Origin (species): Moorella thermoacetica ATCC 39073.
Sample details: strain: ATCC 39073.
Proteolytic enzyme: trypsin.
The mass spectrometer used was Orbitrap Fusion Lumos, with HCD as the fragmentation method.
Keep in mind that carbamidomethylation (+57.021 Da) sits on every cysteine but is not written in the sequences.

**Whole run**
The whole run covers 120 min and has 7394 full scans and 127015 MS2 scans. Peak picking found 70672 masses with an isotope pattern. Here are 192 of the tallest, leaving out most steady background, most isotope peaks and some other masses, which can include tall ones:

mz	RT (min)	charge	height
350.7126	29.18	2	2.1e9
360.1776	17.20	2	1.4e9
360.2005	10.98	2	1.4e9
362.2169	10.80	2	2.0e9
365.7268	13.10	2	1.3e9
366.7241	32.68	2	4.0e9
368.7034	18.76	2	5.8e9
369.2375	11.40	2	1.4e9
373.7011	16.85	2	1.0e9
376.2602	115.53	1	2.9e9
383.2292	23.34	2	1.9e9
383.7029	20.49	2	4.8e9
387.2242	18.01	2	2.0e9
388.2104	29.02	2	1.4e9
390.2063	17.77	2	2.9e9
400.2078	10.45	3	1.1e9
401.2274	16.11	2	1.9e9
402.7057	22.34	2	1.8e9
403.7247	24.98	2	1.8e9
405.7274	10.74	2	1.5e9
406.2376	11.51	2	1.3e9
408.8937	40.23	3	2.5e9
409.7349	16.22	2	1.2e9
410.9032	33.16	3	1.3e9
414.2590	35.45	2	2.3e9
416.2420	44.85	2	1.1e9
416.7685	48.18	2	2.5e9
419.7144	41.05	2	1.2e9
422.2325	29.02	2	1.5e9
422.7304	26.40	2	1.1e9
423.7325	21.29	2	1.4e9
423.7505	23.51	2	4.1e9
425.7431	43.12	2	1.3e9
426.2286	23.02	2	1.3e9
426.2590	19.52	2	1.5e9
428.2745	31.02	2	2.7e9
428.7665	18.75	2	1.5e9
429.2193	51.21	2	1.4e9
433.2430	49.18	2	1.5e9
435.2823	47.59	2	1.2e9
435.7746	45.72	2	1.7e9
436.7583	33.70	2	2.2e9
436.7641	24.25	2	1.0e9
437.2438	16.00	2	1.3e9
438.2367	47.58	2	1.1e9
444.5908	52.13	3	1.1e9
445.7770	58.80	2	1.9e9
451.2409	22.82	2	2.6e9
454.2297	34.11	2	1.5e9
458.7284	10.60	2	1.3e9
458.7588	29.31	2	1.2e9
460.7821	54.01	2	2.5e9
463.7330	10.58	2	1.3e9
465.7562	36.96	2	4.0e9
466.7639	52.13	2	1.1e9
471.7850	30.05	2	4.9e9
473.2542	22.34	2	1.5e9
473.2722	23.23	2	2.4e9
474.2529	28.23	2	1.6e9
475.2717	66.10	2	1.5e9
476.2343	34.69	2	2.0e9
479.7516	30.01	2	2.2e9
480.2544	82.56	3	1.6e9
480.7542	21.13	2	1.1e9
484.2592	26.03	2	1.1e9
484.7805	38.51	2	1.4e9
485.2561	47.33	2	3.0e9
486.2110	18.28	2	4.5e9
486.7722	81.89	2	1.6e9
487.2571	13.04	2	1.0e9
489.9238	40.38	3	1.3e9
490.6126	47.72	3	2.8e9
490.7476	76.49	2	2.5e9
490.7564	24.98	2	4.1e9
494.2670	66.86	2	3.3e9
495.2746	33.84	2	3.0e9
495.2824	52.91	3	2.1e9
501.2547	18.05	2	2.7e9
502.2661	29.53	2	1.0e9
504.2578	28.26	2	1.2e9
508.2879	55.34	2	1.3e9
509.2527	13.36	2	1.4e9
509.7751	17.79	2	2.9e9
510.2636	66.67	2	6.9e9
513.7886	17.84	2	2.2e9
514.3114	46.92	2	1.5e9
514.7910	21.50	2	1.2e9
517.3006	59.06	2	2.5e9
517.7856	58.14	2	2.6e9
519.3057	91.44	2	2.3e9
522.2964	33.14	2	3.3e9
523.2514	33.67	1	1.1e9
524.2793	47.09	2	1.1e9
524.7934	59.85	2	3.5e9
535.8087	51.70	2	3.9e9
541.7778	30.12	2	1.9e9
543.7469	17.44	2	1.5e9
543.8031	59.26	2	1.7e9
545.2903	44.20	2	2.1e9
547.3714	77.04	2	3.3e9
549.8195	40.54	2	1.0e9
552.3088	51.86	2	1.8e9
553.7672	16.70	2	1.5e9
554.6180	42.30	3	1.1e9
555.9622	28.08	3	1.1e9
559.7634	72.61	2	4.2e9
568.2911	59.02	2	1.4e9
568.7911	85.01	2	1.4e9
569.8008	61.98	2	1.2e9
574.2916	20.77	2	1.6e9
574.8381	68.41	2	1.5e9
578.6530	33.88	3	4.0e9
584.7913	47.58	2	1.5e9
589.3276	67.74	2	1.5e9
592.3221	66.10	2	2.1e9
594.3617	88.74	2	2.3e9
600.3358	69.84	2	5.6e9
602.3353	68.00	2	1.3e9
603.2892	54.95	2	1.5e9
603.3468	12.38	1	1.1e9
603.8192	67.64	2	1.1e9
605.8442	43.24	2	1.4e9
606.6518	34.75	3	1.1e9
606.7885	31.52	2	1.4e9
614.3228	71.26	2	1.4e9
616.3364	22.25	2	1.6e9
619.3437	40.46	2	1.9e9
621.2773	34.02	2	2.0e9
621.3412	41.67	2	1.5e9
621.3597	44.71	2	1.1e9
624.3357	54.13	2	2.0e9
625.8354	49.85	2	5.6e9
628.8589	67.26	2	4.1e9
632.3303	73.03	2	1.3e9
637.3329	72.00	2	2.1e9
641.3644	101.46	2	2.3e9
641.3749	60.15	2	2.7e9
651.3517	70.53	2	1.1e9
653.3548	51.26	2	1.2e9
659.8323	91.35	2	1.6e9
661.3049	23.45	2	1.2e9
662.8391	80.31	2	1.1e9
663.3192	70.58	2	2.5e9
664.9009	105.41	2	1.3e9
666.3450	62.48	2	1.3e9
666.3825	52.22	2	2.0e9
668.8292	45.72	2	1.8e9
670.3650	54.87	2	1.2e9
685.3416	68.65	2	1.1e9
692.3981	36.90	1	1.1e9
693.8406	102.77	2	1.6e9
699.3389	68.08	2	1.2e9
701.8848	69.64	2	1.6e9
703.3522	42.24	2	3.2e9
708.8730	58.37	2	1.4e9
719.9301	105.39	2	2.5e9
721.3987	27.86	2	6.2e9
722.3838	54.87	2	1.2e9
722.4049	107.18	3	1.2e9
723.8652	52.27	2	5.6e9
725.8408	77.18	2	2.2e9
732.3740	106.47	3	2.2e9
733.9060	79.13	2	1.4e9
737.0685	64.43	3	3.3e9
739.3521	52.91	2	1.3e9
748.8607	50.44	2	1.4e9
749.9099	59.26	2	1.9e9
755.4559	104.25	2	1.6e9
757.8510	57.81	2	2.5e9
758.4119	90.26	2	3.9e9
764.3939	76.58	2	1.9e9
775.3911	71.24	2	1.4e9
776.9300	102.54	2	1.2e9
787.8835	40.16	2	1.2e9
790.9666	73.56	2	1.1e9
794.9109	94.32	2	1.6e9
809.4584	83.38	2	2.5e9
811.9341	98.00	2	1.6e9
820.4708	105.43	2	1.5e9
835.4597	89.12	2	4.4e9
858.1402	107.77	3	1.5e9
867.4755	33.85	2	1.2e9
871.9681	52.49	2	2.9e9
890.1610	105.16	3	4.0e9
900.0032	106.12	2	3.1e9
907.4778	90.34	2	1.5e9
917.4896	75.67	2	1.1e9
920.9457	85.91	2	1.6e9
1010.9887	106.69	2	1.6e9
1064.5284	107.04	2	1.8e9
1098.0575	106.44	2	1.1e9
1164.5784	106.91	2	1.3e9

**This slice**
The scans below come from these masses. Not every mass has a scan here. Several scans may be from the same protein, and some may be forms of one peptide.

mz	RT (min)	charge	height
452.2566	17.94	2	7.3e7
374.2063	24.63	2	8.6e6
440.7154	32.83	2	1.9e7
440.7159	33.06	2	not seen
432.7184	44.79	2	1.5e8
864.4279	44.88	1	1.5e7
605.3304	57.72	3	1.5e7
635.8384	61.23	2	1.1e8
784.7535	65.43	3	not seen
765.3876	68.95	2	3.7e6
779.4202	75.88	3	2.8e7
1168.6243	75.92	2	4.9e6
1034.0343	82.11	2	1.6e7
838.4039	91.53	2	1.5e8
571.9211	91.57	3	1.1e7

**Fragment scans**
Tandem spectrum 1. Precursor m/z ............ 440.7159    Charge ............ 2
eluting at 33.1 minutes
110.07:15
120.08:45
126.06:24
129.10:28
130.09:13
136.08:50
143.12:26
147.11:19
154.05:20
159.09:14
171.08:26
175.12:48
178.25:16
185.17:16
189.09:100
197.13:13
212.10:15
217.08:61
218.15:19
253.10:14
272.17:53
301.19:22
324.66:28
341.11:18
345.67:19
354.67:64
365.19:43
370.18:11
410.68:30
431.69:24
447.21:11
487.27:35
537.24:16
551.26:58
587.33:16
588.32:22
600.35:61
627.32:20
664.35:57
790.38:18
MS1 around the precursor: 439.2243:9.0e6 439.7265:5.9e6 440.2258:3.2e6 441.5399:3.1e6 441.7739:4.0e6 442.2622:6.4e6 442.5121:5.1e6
Ranking:
- SELWM[Oxidation]AK (prob. 99%)
Interpreted peaks: y(1)-H2O+ 129.10, y(1)-NH3+ 130.09, y(1)+ 147.11, immonium W 159.09, a(2)+ 189.09, b(2)+ 217.08, y(2)+ 218.15, y(3)-CH4SO+ 301.19, y(3)+ 365.19, y(4)-CH4SO+ 487.27, y(4)+ 551.26, y(5)-CH4SO+ 600.35, y(5)+ 664.35

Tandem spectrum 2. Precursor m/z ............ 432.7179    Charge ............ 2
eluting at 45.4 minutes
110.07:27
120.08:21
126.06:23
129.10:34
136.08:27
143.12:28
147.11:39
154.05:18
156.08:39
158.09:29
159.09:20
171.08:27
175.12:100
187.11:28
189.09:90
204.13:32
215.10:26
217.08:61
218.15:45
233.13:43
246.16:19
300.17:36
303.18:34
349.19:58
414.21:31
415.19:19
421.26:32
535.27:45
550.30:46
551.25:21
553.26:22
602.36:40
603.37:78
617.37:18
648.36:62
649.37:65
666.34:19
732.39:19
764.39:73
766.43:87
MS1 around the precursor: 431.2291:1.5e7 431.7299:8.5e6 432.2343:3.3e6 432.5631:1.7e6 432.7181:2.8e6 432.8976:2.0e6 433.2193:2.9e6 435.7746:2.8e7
Relative to scan 1, the neutral mass is about 16.00 Da lighter. Recurring here: that scan's b(2)+, y(1)+ and y(2)+. Moved by the same mass: scan 1's y(3)+ to 349.19, y(4)+ to 535.27, y(5)+ to 648.36.
Ranking:
- SELWMAK (prob. 99%)
Interpreted peaks: y(1)-H2O+ 129.10, y(1)+ 147.11, immonium W 159.09, a(2)+ 189.09, b(2)+ 217.08, y(2)+ 218.15, y(3)+ 349.19, y(4)+ 535.27, y(5)+ 648.36
Probably mixed in: VDVEFVR (2+, m/z 432.23): y(1)+ 175.12, b(2)+ 215.10, y(3)+ 421.26, y(4)+ 550.30, y(5)+ 649.37, y(6)+ 764.39

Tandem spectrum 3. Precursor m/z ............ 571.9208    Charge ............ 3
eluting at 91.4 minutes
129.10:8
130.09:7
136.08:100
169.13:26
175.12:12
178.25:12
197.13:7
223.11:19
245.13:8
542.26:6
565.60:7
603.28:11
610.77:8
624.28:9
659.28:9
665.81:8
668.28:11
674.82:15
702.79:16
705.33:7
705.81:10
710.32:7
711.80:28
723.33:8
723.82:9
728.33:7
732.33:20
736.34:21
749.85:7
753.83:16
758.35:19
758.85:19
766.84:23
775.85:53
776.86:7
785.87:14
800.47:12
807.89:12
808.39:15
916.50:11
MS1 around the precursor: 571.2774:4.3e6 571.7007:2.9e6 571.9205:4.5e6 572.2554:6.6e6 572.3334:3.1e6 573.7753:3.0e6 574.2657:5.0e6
Ranking: no confident match

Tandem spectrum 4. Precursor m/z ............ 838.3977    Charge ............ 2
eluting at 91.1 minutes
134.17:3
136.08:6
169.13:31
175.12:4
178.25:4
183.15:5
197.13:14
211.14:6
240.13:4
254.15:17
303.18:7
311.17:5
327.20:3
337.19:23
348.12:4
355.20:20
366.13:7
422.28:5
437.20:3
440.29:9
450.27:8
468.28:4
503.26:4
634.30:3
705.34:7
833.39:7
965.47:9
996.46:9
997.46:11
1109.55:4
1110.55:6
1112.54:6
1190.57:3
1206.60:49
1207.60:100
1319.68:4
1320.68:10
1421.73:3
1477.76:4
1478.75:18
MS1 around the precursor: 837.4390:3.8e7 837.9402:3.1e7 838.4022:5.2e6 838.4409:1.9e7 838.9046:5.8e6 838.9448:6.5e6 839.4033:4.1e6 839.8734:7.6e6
Ranking:
- YSDVVFPAATWYEK (prob. 60%)
Interpreted peaks: immonium Y 136.08, b(3)-H2O+ 348.12, b(3)+ 366.13, y(8)+ 965.47, y(9)+ 1112.54

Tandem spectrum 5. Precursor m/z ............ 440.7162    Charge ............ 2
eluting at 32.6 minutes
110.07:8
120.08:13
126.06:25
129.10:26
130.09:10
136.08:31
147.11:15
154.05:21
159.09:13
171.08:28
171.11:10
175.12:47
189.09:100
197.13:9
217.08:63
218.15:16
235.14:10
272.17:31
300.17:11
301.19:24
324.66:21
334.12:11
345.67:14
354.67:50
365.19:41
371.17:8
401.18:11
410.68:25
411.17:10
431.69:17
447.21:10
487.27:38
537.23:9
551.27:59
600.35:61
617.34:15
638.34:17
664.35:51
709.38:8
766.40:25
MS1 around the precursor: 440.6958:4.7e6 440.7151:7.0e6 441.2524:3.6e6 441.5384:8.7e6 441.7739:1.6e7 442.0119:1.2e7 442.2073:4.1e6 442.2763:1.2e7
Same precursor as scan 1 and at about the same time. The peaks in common include that scan's b(2)+, y(1)+, y(2)+, y(3)+, y(4)+ and y(5)+.
Ranking:
- SELWM[Oxidation]AK (prob. 99%)
Interpreted peaks: y(1)-H2O+ 129.10, y(1)-NH3+ 130.09, y(1)+ 147.11, immonium W 159.09, a(2)+ 189.09, b(2)+ 217.08, y(2)+ 218.15, y(3)-CH4SO+ 301.19, y(3)+ 365.19, internal-LWM[Oxidation] 447.21, y(4)-CH4SO+ 487.27, y(4)+ 551.27, y(5)-CH4SO+ 600.35, y(5)+ 664.35

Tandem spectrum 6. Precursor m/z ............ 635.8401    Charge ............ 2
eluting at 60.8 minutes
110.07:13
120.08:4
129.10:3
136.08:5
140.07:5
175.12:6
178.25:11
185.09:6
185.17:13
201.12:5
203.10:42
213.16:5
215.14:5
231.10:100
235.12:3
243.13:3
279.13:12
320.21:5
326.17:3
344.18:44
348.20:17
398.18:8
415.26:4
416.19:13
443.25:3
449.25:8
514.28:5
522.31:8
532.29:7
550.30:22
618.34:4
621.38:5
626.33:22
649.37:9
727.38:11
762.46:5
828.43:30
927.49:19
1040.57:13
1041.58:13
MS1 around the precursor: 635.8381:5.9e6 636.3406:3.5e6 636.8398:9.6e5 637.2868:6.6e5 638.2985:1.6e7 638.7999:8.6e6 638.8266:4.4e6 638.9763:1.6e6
Ranking:
- TELVTTPLHPY (prob. 99%)
Interpreted peaks: immonium H 110.07, immonium Y 136.08, internal-LV-CO 185.17, internal-VT 201.12, a(2)+ 203.10, internal-LV 213.16, internal-EL-CO 215.14, b(2)+ 231.10, internal-HP 235.12, internal-EL 243.13, y(2)+ 279.13, b(3)-H2O+ 326.17, b(3)+ 344.18, internal-PLH 348.20, y(3)-H2O+ 398.18, a(4)+ 415.26, y(3)+ 416.19, b(4)+ 443.25, internal-TPLH 449.25, y(5)+ 626.33, y(6)+ 727.38, y(7)+ 828.43, y(8)+ 927.49, y(9)+ 1040.57, y(9)+ isotope 1041.58

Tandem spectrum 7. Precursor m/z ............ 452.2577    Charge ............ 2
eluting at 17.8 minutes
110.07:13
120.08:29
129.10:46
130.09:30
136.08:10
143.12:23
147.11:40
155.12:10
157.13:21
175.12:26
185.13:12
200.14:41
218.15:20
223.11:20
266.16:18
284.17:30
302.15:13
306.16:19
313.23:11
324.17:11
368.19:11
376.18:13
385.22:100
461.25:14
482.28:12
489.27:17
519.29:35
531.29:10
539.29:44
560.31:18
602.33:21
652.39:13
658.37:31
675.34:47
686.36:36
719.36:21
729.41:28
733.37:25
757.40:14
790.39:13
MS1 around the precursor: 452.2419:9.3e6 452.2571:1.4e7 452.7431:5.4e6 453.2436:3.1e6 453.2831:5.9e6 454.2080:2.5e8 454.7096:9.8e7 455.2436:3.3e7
Ranking:
- RLDPGFAK (prob. 99%)
Interpreted peaks: immonium F 120.08, y(1)-H2O+ 129.10, y(1)-NH3+ 130.09, y(1)+ 147.11, y(2)-H2O+ 200.14, y(2)+ 218.15, b(3)-NH3+ 368.19, b(3)+ 385.22, y(5)+ 519.29, b(5)+ 539.29, a(6)+ 658.37, b(6)+ 686.36, a(7)+ 729.41, b(7)+ 757.40
Probably mixed in: AVMAVEQR (2+, m/z 452.24): y(1)+ 175.12, b(3)+ 302.15, y(4)+ 531.29, y(5)+ 602.33, y(6)+ 733.37

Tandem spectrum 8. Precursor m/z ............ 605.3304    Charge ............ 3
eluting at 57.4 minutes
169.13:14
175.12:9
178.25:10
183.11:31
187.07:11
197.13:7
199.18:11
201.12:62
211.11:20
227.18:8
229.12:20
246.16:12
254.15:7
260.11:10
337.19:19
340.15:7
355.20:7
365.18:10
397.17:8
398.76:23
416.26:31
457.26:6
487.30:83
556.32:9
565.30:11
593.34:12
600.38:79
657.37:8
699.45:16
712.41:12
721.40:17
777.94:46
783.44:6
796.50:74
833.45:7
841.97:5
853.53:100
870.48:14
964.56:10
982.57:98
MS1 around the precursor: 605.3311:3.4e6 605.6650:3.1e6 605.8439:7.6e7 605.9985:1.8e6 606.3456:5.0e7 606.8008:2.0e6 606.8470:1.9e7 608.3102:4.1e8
Ranking:
- MQLQQPAIRPLYEAR (prob. 90%)
Interpreted peaks: y(1)+ 175.12, y(2)+ 246.16, b(2)+ 260.11, y(10)++ 593.34, y(11)++ 657.37, y(12)++ 721.40, y(13)++ 777.94, y(14)-NH3++ 833.45, y(14)++ 841.97

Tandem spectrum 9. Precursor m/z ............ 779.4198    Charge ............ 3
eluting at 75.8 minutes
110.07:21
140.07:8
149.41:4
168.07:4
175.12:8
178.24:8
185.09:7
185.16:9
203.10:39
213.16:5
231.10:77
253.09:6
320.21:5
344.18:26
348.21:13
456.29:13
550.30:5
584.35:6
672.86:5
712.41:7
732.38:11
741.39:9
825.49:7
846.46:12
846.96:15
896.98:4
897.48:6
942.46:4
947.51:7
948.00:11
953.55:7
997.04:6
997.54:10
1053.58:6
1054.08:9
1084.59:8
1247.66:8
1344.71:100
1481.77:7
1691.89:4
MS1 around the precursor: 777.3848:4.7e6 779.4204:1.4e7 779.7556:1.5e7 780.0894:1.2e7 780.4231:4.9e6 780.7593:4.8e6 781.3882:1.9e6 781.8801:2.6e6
Relative to scan 6, the neutral mass is about 1065.57 Da heavier. Recurring here: scan 6's b(2)+ and b(3)+. Shifted by that mass: scan 6's y(2)+ to 1344.71 (y(11)+ here), y(3)+ to 1481.77 (y(12)+ here).
Ranking:
- TELVTTPLHPYMQLQQPAIR (prob. 99%)
Interpreted peaks: immonium H 110.07, y(1)+ 175.12, internal-LV-CO 185.16, a(2)+ 203.10, internal-LV 213.16, b(2)+ 231.10, b(3)+ 344.18, internal-PLH 348.21, y(4)+ 456.29, y(5)+ 584.35, y(11)++ 672.86, y(6)+ 712.41, y(12)++ 741.39, y(7)+ 825.49, y(14)++ 846.46, y(14)++ isotope 846.96, y(15)++ 896.98, y(15)++ isotope 897.48, y(16)++ 947.51, y(16)++ isotope 948.00, y(8)+ 953.55, y(17)++ 997.04, y(17)++ isotope 997.54, y(18)++ 1053.58, y(18)++ isotope 1054.08, y(9)+ 1084.59, y(10)+ 1247.66, y(11)+ 1344.71, y(12)+ 1481.77

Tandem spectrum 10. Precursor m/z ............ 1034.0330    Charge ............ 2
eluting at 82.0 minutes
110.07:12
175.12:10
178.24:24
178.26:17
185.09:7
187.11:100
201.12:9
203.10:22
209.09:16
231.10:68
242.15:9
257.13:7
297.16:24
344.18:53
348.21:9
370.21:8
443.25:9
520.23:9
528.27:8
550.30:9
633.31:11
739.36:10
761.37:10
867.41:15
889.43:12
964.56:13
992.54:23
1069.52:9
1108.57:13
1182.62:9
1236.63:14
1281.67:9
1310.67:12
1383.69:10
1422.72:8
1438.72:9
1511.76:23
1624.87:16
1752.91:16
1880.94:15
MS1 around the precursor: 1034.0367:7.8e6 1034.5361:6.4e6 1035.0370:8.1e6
Relative to scan 9, this peptide measures about 269.19 Da lighter. Shared peaks include that scan's b(2)+ and b(3)+. Shifted by that mass: that scan's y(4)+ to 187.11 (y(2)+ here).
Ranking:
- TELVTTPLHPYMQLQQPA (prob. 99%)
Interpreted peaks: immonium H 110.07, y(2)+ 187.11, internal-VT 201.12, a(2)+ 203.10, b(2)+ 231.10, internal-QL 242.15, internal-QQ 257.13, y(3)-H2O+ 297.16, b(3)+ 344.18, internal-PLH 348.21, internal-QLQ 370.21, b(4)+ 443.25, internal-PLHPYM 739.36, b(9)+ 992.54, b(12)+ 1383.69, y(12)+ 1422.72, b(13)+ 1511.76, b(14)+ 1624.87, b(15)+ 1752.91, b(16)+ 1880.94

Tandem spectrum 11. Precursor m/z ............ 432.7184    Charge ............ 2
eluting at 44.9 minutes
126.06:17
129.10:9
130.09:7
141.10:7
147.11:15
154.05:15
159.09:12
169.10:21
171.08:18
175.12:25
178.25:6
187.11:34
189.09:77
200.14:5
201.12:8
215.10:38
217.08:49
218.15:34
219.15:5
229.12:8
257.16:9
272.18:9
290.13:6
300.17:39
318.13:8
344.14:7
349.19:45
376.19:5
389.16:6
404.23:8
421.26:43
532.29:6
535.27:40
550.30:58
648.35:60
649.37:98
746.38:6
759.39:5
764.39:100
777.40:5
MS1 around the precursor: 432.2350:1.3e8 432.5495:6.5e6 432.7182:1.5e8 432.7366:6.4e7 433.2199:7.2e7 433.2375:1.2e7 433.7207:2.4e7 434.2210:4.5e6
The same precursor as scan 2. Shared peaks include that scan's b(2)+, y(1)+, y(2)+, y(3)+, y(4)+ and y(5)+.
Ranking:
- SELWMAK (prob. 99%)
Interpreted peaks: y(1)-H2O+ 129.10, y(1)-NH3+ 130.09, y(1)+ 147.11, immonium W 159.09, a(2)+ 189.09, y(2)-H2O+ 200.14, y(2)-NH3+ 201.12, b(2)+ 217.08, y(2)+ 218.15, y(3)+ 349.19, internal-WMA 389.16, y(4)+ 535.27, y(5)+ 648.35, y(6)-H2O+ 759.39, y(6)+ 777.40
Probably mixed in: VDVEFVR (2+, m/z 432.23): y(1)+ 175.12, b(2)+ 215.10, y(3)+ 421.26, y(4)+ 550.30, y(5)+ 649.37, y(6)+ 764.39

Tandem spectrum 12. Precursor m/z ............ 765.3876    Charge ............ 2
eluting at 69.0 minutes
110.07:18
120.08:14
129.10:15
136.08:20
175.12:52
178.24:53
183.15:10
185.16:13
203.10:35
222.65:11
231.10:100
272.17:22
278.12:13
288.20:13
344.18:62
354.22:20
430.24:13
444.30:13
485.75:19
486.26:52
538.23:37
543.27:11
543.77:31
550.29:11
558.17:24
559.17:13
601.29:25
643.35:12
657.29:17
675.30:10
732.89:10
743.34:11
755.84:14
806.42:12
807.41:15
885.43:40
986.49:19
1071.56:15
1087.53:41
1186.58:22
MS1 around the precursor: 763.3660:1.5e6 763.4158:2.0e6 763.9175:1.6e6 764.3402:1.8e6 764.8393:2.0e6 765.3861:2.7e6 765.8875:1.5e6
Relative to scan 6, the neutral mass is about 259.10 Da heavier. Recurring here: scan 6's b(2)+ and b(3)+. Shifted by that mass: scan 6's y(2)+ to 538.23 (y(4)+ here), y(3)+ to 675.30 (y(5)+ here), y(5)+ to 885.43 (y(7)+ here), y(6)+ to 986.49 (y(8)+ here), y(7)+ to 1087.53 (y(9)+ here).
Ranking:
- TELVTTPLHPYMQ (prob. 99%)
Interpreted peaks: immonium H 110.07, immonium Y 136.08, a(2)+ 203.10, b(2)+ 231.10, y(2)+ 278.12, b(3)+ 344.18, y(4)+ 538.23, y(5)+ 675.30, y(7)+ 885.43, y(8)+ 986.49, y(9)+ 1087.53, y(10)+ 1186.58

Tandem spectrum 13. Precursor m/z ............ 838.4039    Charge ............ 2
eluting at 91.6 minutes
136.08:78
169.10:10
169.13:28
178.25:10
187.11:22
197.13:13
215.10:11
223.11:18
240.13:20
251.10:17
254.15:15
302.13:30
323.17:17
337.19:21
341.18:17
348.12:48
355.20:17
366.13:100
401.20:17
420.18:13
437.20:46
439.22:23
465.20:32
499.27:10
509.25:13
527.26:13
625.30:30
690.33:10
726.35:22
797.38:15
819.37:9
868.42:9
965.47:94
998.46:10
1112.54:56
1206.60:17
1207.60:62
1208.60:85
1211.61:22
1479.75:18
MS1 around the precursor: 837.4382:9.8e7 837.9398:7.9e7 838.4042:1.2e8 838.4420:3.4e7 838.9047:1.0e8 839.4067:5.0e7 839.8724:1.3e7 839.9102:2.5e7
Ranking:
- YSDVVFPAATWYEK (prob. 99%)
Interpreted peaks: immonium Y 136.08, internal-PA 169.10, internal-DV-CO 187.11, internal-DV 215.10, a(2)+ 223.11, internal-PAA 240.13, b(2)+ 251.10, internal-SDV 302.13, internal-PAAT 341.18, b(3)-H2O+ 348.12, b(3)+ 366.13, internal-SDVV 401.20, a(4)+ 437.20, y(3)+ 439.22, b(4)+ 465.20, internal-PAATW 527.26, y(4)+ 625.30, internal-PAATWY 690.33, y(5)+ 726.35, y(6)+ 797.38, y(7)+ 868.42, y(8)+ 965.47, y(9)+ 1112.54, y(10)+ 1211.61

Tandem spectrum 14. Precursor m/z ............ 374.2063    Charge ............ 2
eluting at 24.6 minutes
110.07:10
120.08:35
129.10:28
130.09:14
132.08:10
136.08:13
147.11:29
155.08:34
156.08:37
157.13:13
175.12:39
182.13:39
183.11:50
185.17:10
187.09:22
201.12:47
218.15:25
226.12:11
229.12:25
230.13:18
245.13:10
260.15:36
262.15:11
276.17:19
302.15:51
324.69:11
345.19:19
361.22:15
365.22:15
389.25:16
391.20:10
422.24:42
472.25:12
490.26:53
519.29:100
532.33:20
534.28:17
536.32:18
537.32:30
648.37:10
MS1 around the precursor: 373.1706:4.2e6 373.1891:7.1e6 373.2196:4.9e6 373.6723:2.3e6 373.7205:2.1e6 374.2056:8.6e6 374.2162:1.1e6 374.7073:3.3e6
Against scan 7, this peptide measures about 156.10 Da lighter. The peaks in common include that scan's y(1)+, y(2)+ and y(5)+. Shifted by that mass: that scan's b(3)+ to 229.12 (b(2)+ here).
Ranking:
- LDPGFAK (prob. 99%)
Interpreted peaks: immonium F 120.08, y(1)-H2O+ 129.10, y(1)-NH3+ 130.09, y(1)+ 147.11, a(2)+ 201.12, y(2)+ 218.15, b(2)+ 229.12, y(5)++ 260.15, internal-PGF 302.15, y(3)+ 365.22, y(4)+ 422.24, y(5)+ 519.29

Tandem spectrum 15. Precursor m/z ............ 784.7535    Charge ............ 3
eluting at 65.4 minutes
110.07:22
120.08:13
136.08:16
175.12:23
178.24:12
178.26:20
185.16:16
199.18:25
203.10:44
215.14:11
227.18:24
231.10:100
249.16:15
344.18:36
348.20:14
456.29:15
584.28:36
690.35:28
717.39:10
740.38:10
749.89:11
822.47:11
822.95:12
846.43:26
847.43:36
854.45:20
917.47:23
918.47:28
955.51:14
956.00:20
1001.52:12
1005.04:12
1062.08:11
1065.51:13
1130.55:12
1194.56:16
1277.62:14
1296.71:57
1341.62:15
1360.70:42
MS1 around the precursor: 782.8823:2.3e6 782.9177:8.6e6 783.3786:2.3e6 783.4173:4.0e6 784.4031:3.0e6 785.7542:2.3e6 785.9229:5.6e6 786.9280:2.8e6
Relative to scan 9, the neutral mass is about 16.00 Da heavier. Recurring here: scan 9's b(2)+, b(3)+, y(1)+ and y(4)+. Moved by the same mass, divided by the ion's charge: scan 9's y(11)+ to 1360.70, y(14)++ to 854.45, y(16)++ to 955.51, y(17)++ to 1005.04.
Ranking:
- TELVTTPLHPYM[Oxidation]QLQQPAIR (prob. 90%)
Interpreted peaks: immonium H 110.07, immonium Y 136.08, y(1)+ 175.12, a(2)+ 203.10, b(2)+ 231.10, b(3)+ 344.18, internal-PLH 348.20, y(4)+ 456.29, y(14)++ 854.45, y(16)++ 955.51, y(16)++ isotope 956.00, y(17)++ 1005.04, y(11)-CH4SO+ 1296.71, y(11)+ 1360.70

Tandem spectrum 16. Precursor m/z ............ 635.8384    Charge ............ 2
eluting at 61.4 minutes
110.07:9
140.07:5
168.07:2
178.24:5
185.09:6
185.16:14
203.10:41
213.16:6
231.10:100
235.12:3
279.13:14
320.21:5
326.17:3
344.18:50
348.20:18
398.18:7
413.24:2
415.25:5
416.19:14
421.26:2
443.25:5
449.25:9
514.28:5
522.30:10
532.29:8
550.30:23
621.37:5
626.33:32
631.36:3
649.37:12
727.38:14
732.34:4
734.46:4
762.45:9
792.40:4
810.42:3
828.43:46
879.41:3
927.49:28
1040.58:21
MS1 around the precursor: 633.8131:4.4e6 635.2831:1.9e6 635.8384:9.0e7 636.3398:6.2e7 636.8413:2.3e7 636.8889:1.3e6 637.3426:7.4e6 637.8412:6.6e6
The same precursor as scan 6. The peaks in common include scan 6's b(4)+, y(2)+, y(3)+, y(5)+, y(6)+, y(7)+, y(8)+ and y(9)+.
Ranking:
- TELVTTPLHPY (prob. 99%)
Interpreted peaks: immonium H 110.07, internal-LV-CO 185.16, a(2)+ 203.10, internal-LV 213.16, b(2)+ 231.10, internal-HP 235.12, y(2)+ 279.13, b(3)-H2O+ 326.17, b(3)+ 344.18, internal-PLH 348.20, y(3)-H2O+ 398.18, internal-TTPL 413.24, a(4)+ 415.25, y(3)+ 416.19, b(4)+ 443.25, internal-TPLH 449.25, y(5)+ 626.33, y(6)+ 727.38, y(7)+ 828.43, y(8)+ 927.49, y(9)+ 1040.58

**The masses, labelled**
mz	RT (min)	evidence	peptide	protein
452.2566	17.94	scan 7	RLDPGFAK	Respiratory nitrate reductase alpha subunit apoprotein (Q2RH81)
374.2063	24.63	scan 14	LDPGFAK	Respiratory nitrate reductase alpha subunit apoprotein (Q2RH81)
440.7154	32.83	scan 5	SELWM[Oxidation]AK	Respiratory nitrate reductase alpha subunit apoprotein (Q2RH81)
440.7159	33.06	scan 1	SELWM[Oxidation]AK	Respiratory nitrate reductase alpha subunit apoprotein (Q2RH81)
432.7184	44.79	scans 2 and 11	SELWMAK	Respiratory nitrate reductase alpha subunit apoprotein (Q2RH81)
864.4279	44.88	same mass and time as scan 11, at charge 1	SELWMAK	Respiratory nitrate reductase alpha subunit apoprotein (Q2RH81)
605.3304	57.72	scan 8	MQLQQPAIRPLYEAR	Respiratory nitrate reductase alpha subunit apoprotein (Q2RH81)
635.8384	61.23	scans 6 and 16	TELVTTPLHPY	Respiratory nitrate reductase alpha subunit apoprotein (Q2RH81)
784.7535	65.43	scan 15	TELVTTPLHPYM[Oxidation]QLQQPAIR	Respiratory nitrate reductase alpha subunit apoprotein (Q2RH81)
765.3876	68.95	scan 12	TELVTTPLHPYMQ	Respiratory nitrate reductase alpha subunit apoprotein (Q2RH81)
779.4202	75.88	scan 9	TELVTTPLHPYMQLQQPAIR	Respiratory nitrate reductase alpha subunit apoprotein (Q2RH81)
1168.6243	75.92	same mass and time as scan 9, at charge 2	TELVTTPLHPYMQLQQPAIR	Respiratory nitrate reductase alpha subunit apoprotein (Q2RH81)
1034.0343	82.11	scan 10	TELVTTPLHPYMQLQQPA	Respiratory nitrate reductase alpha subunit apoprotein (Q2RH81)
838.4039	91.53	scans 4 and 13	YSDVVFPAATWYEK	Respiratory nitrate reductase alpha subunit apoprotein (Q2RH81)
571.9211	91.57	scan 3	unknown	-

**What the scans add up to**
- Scans 1, 2, 5, 6, 7, 8, 9, 10, 11, 12, 13, 14, 15 and 16: 9 peptides of Respiratory nitrate reductase alpha subunit apoprotein (Moth_1908, Q2RH81). These scans cover residues 564-610 and 615-622 of its 876 residues. Scan 4 may belong here too.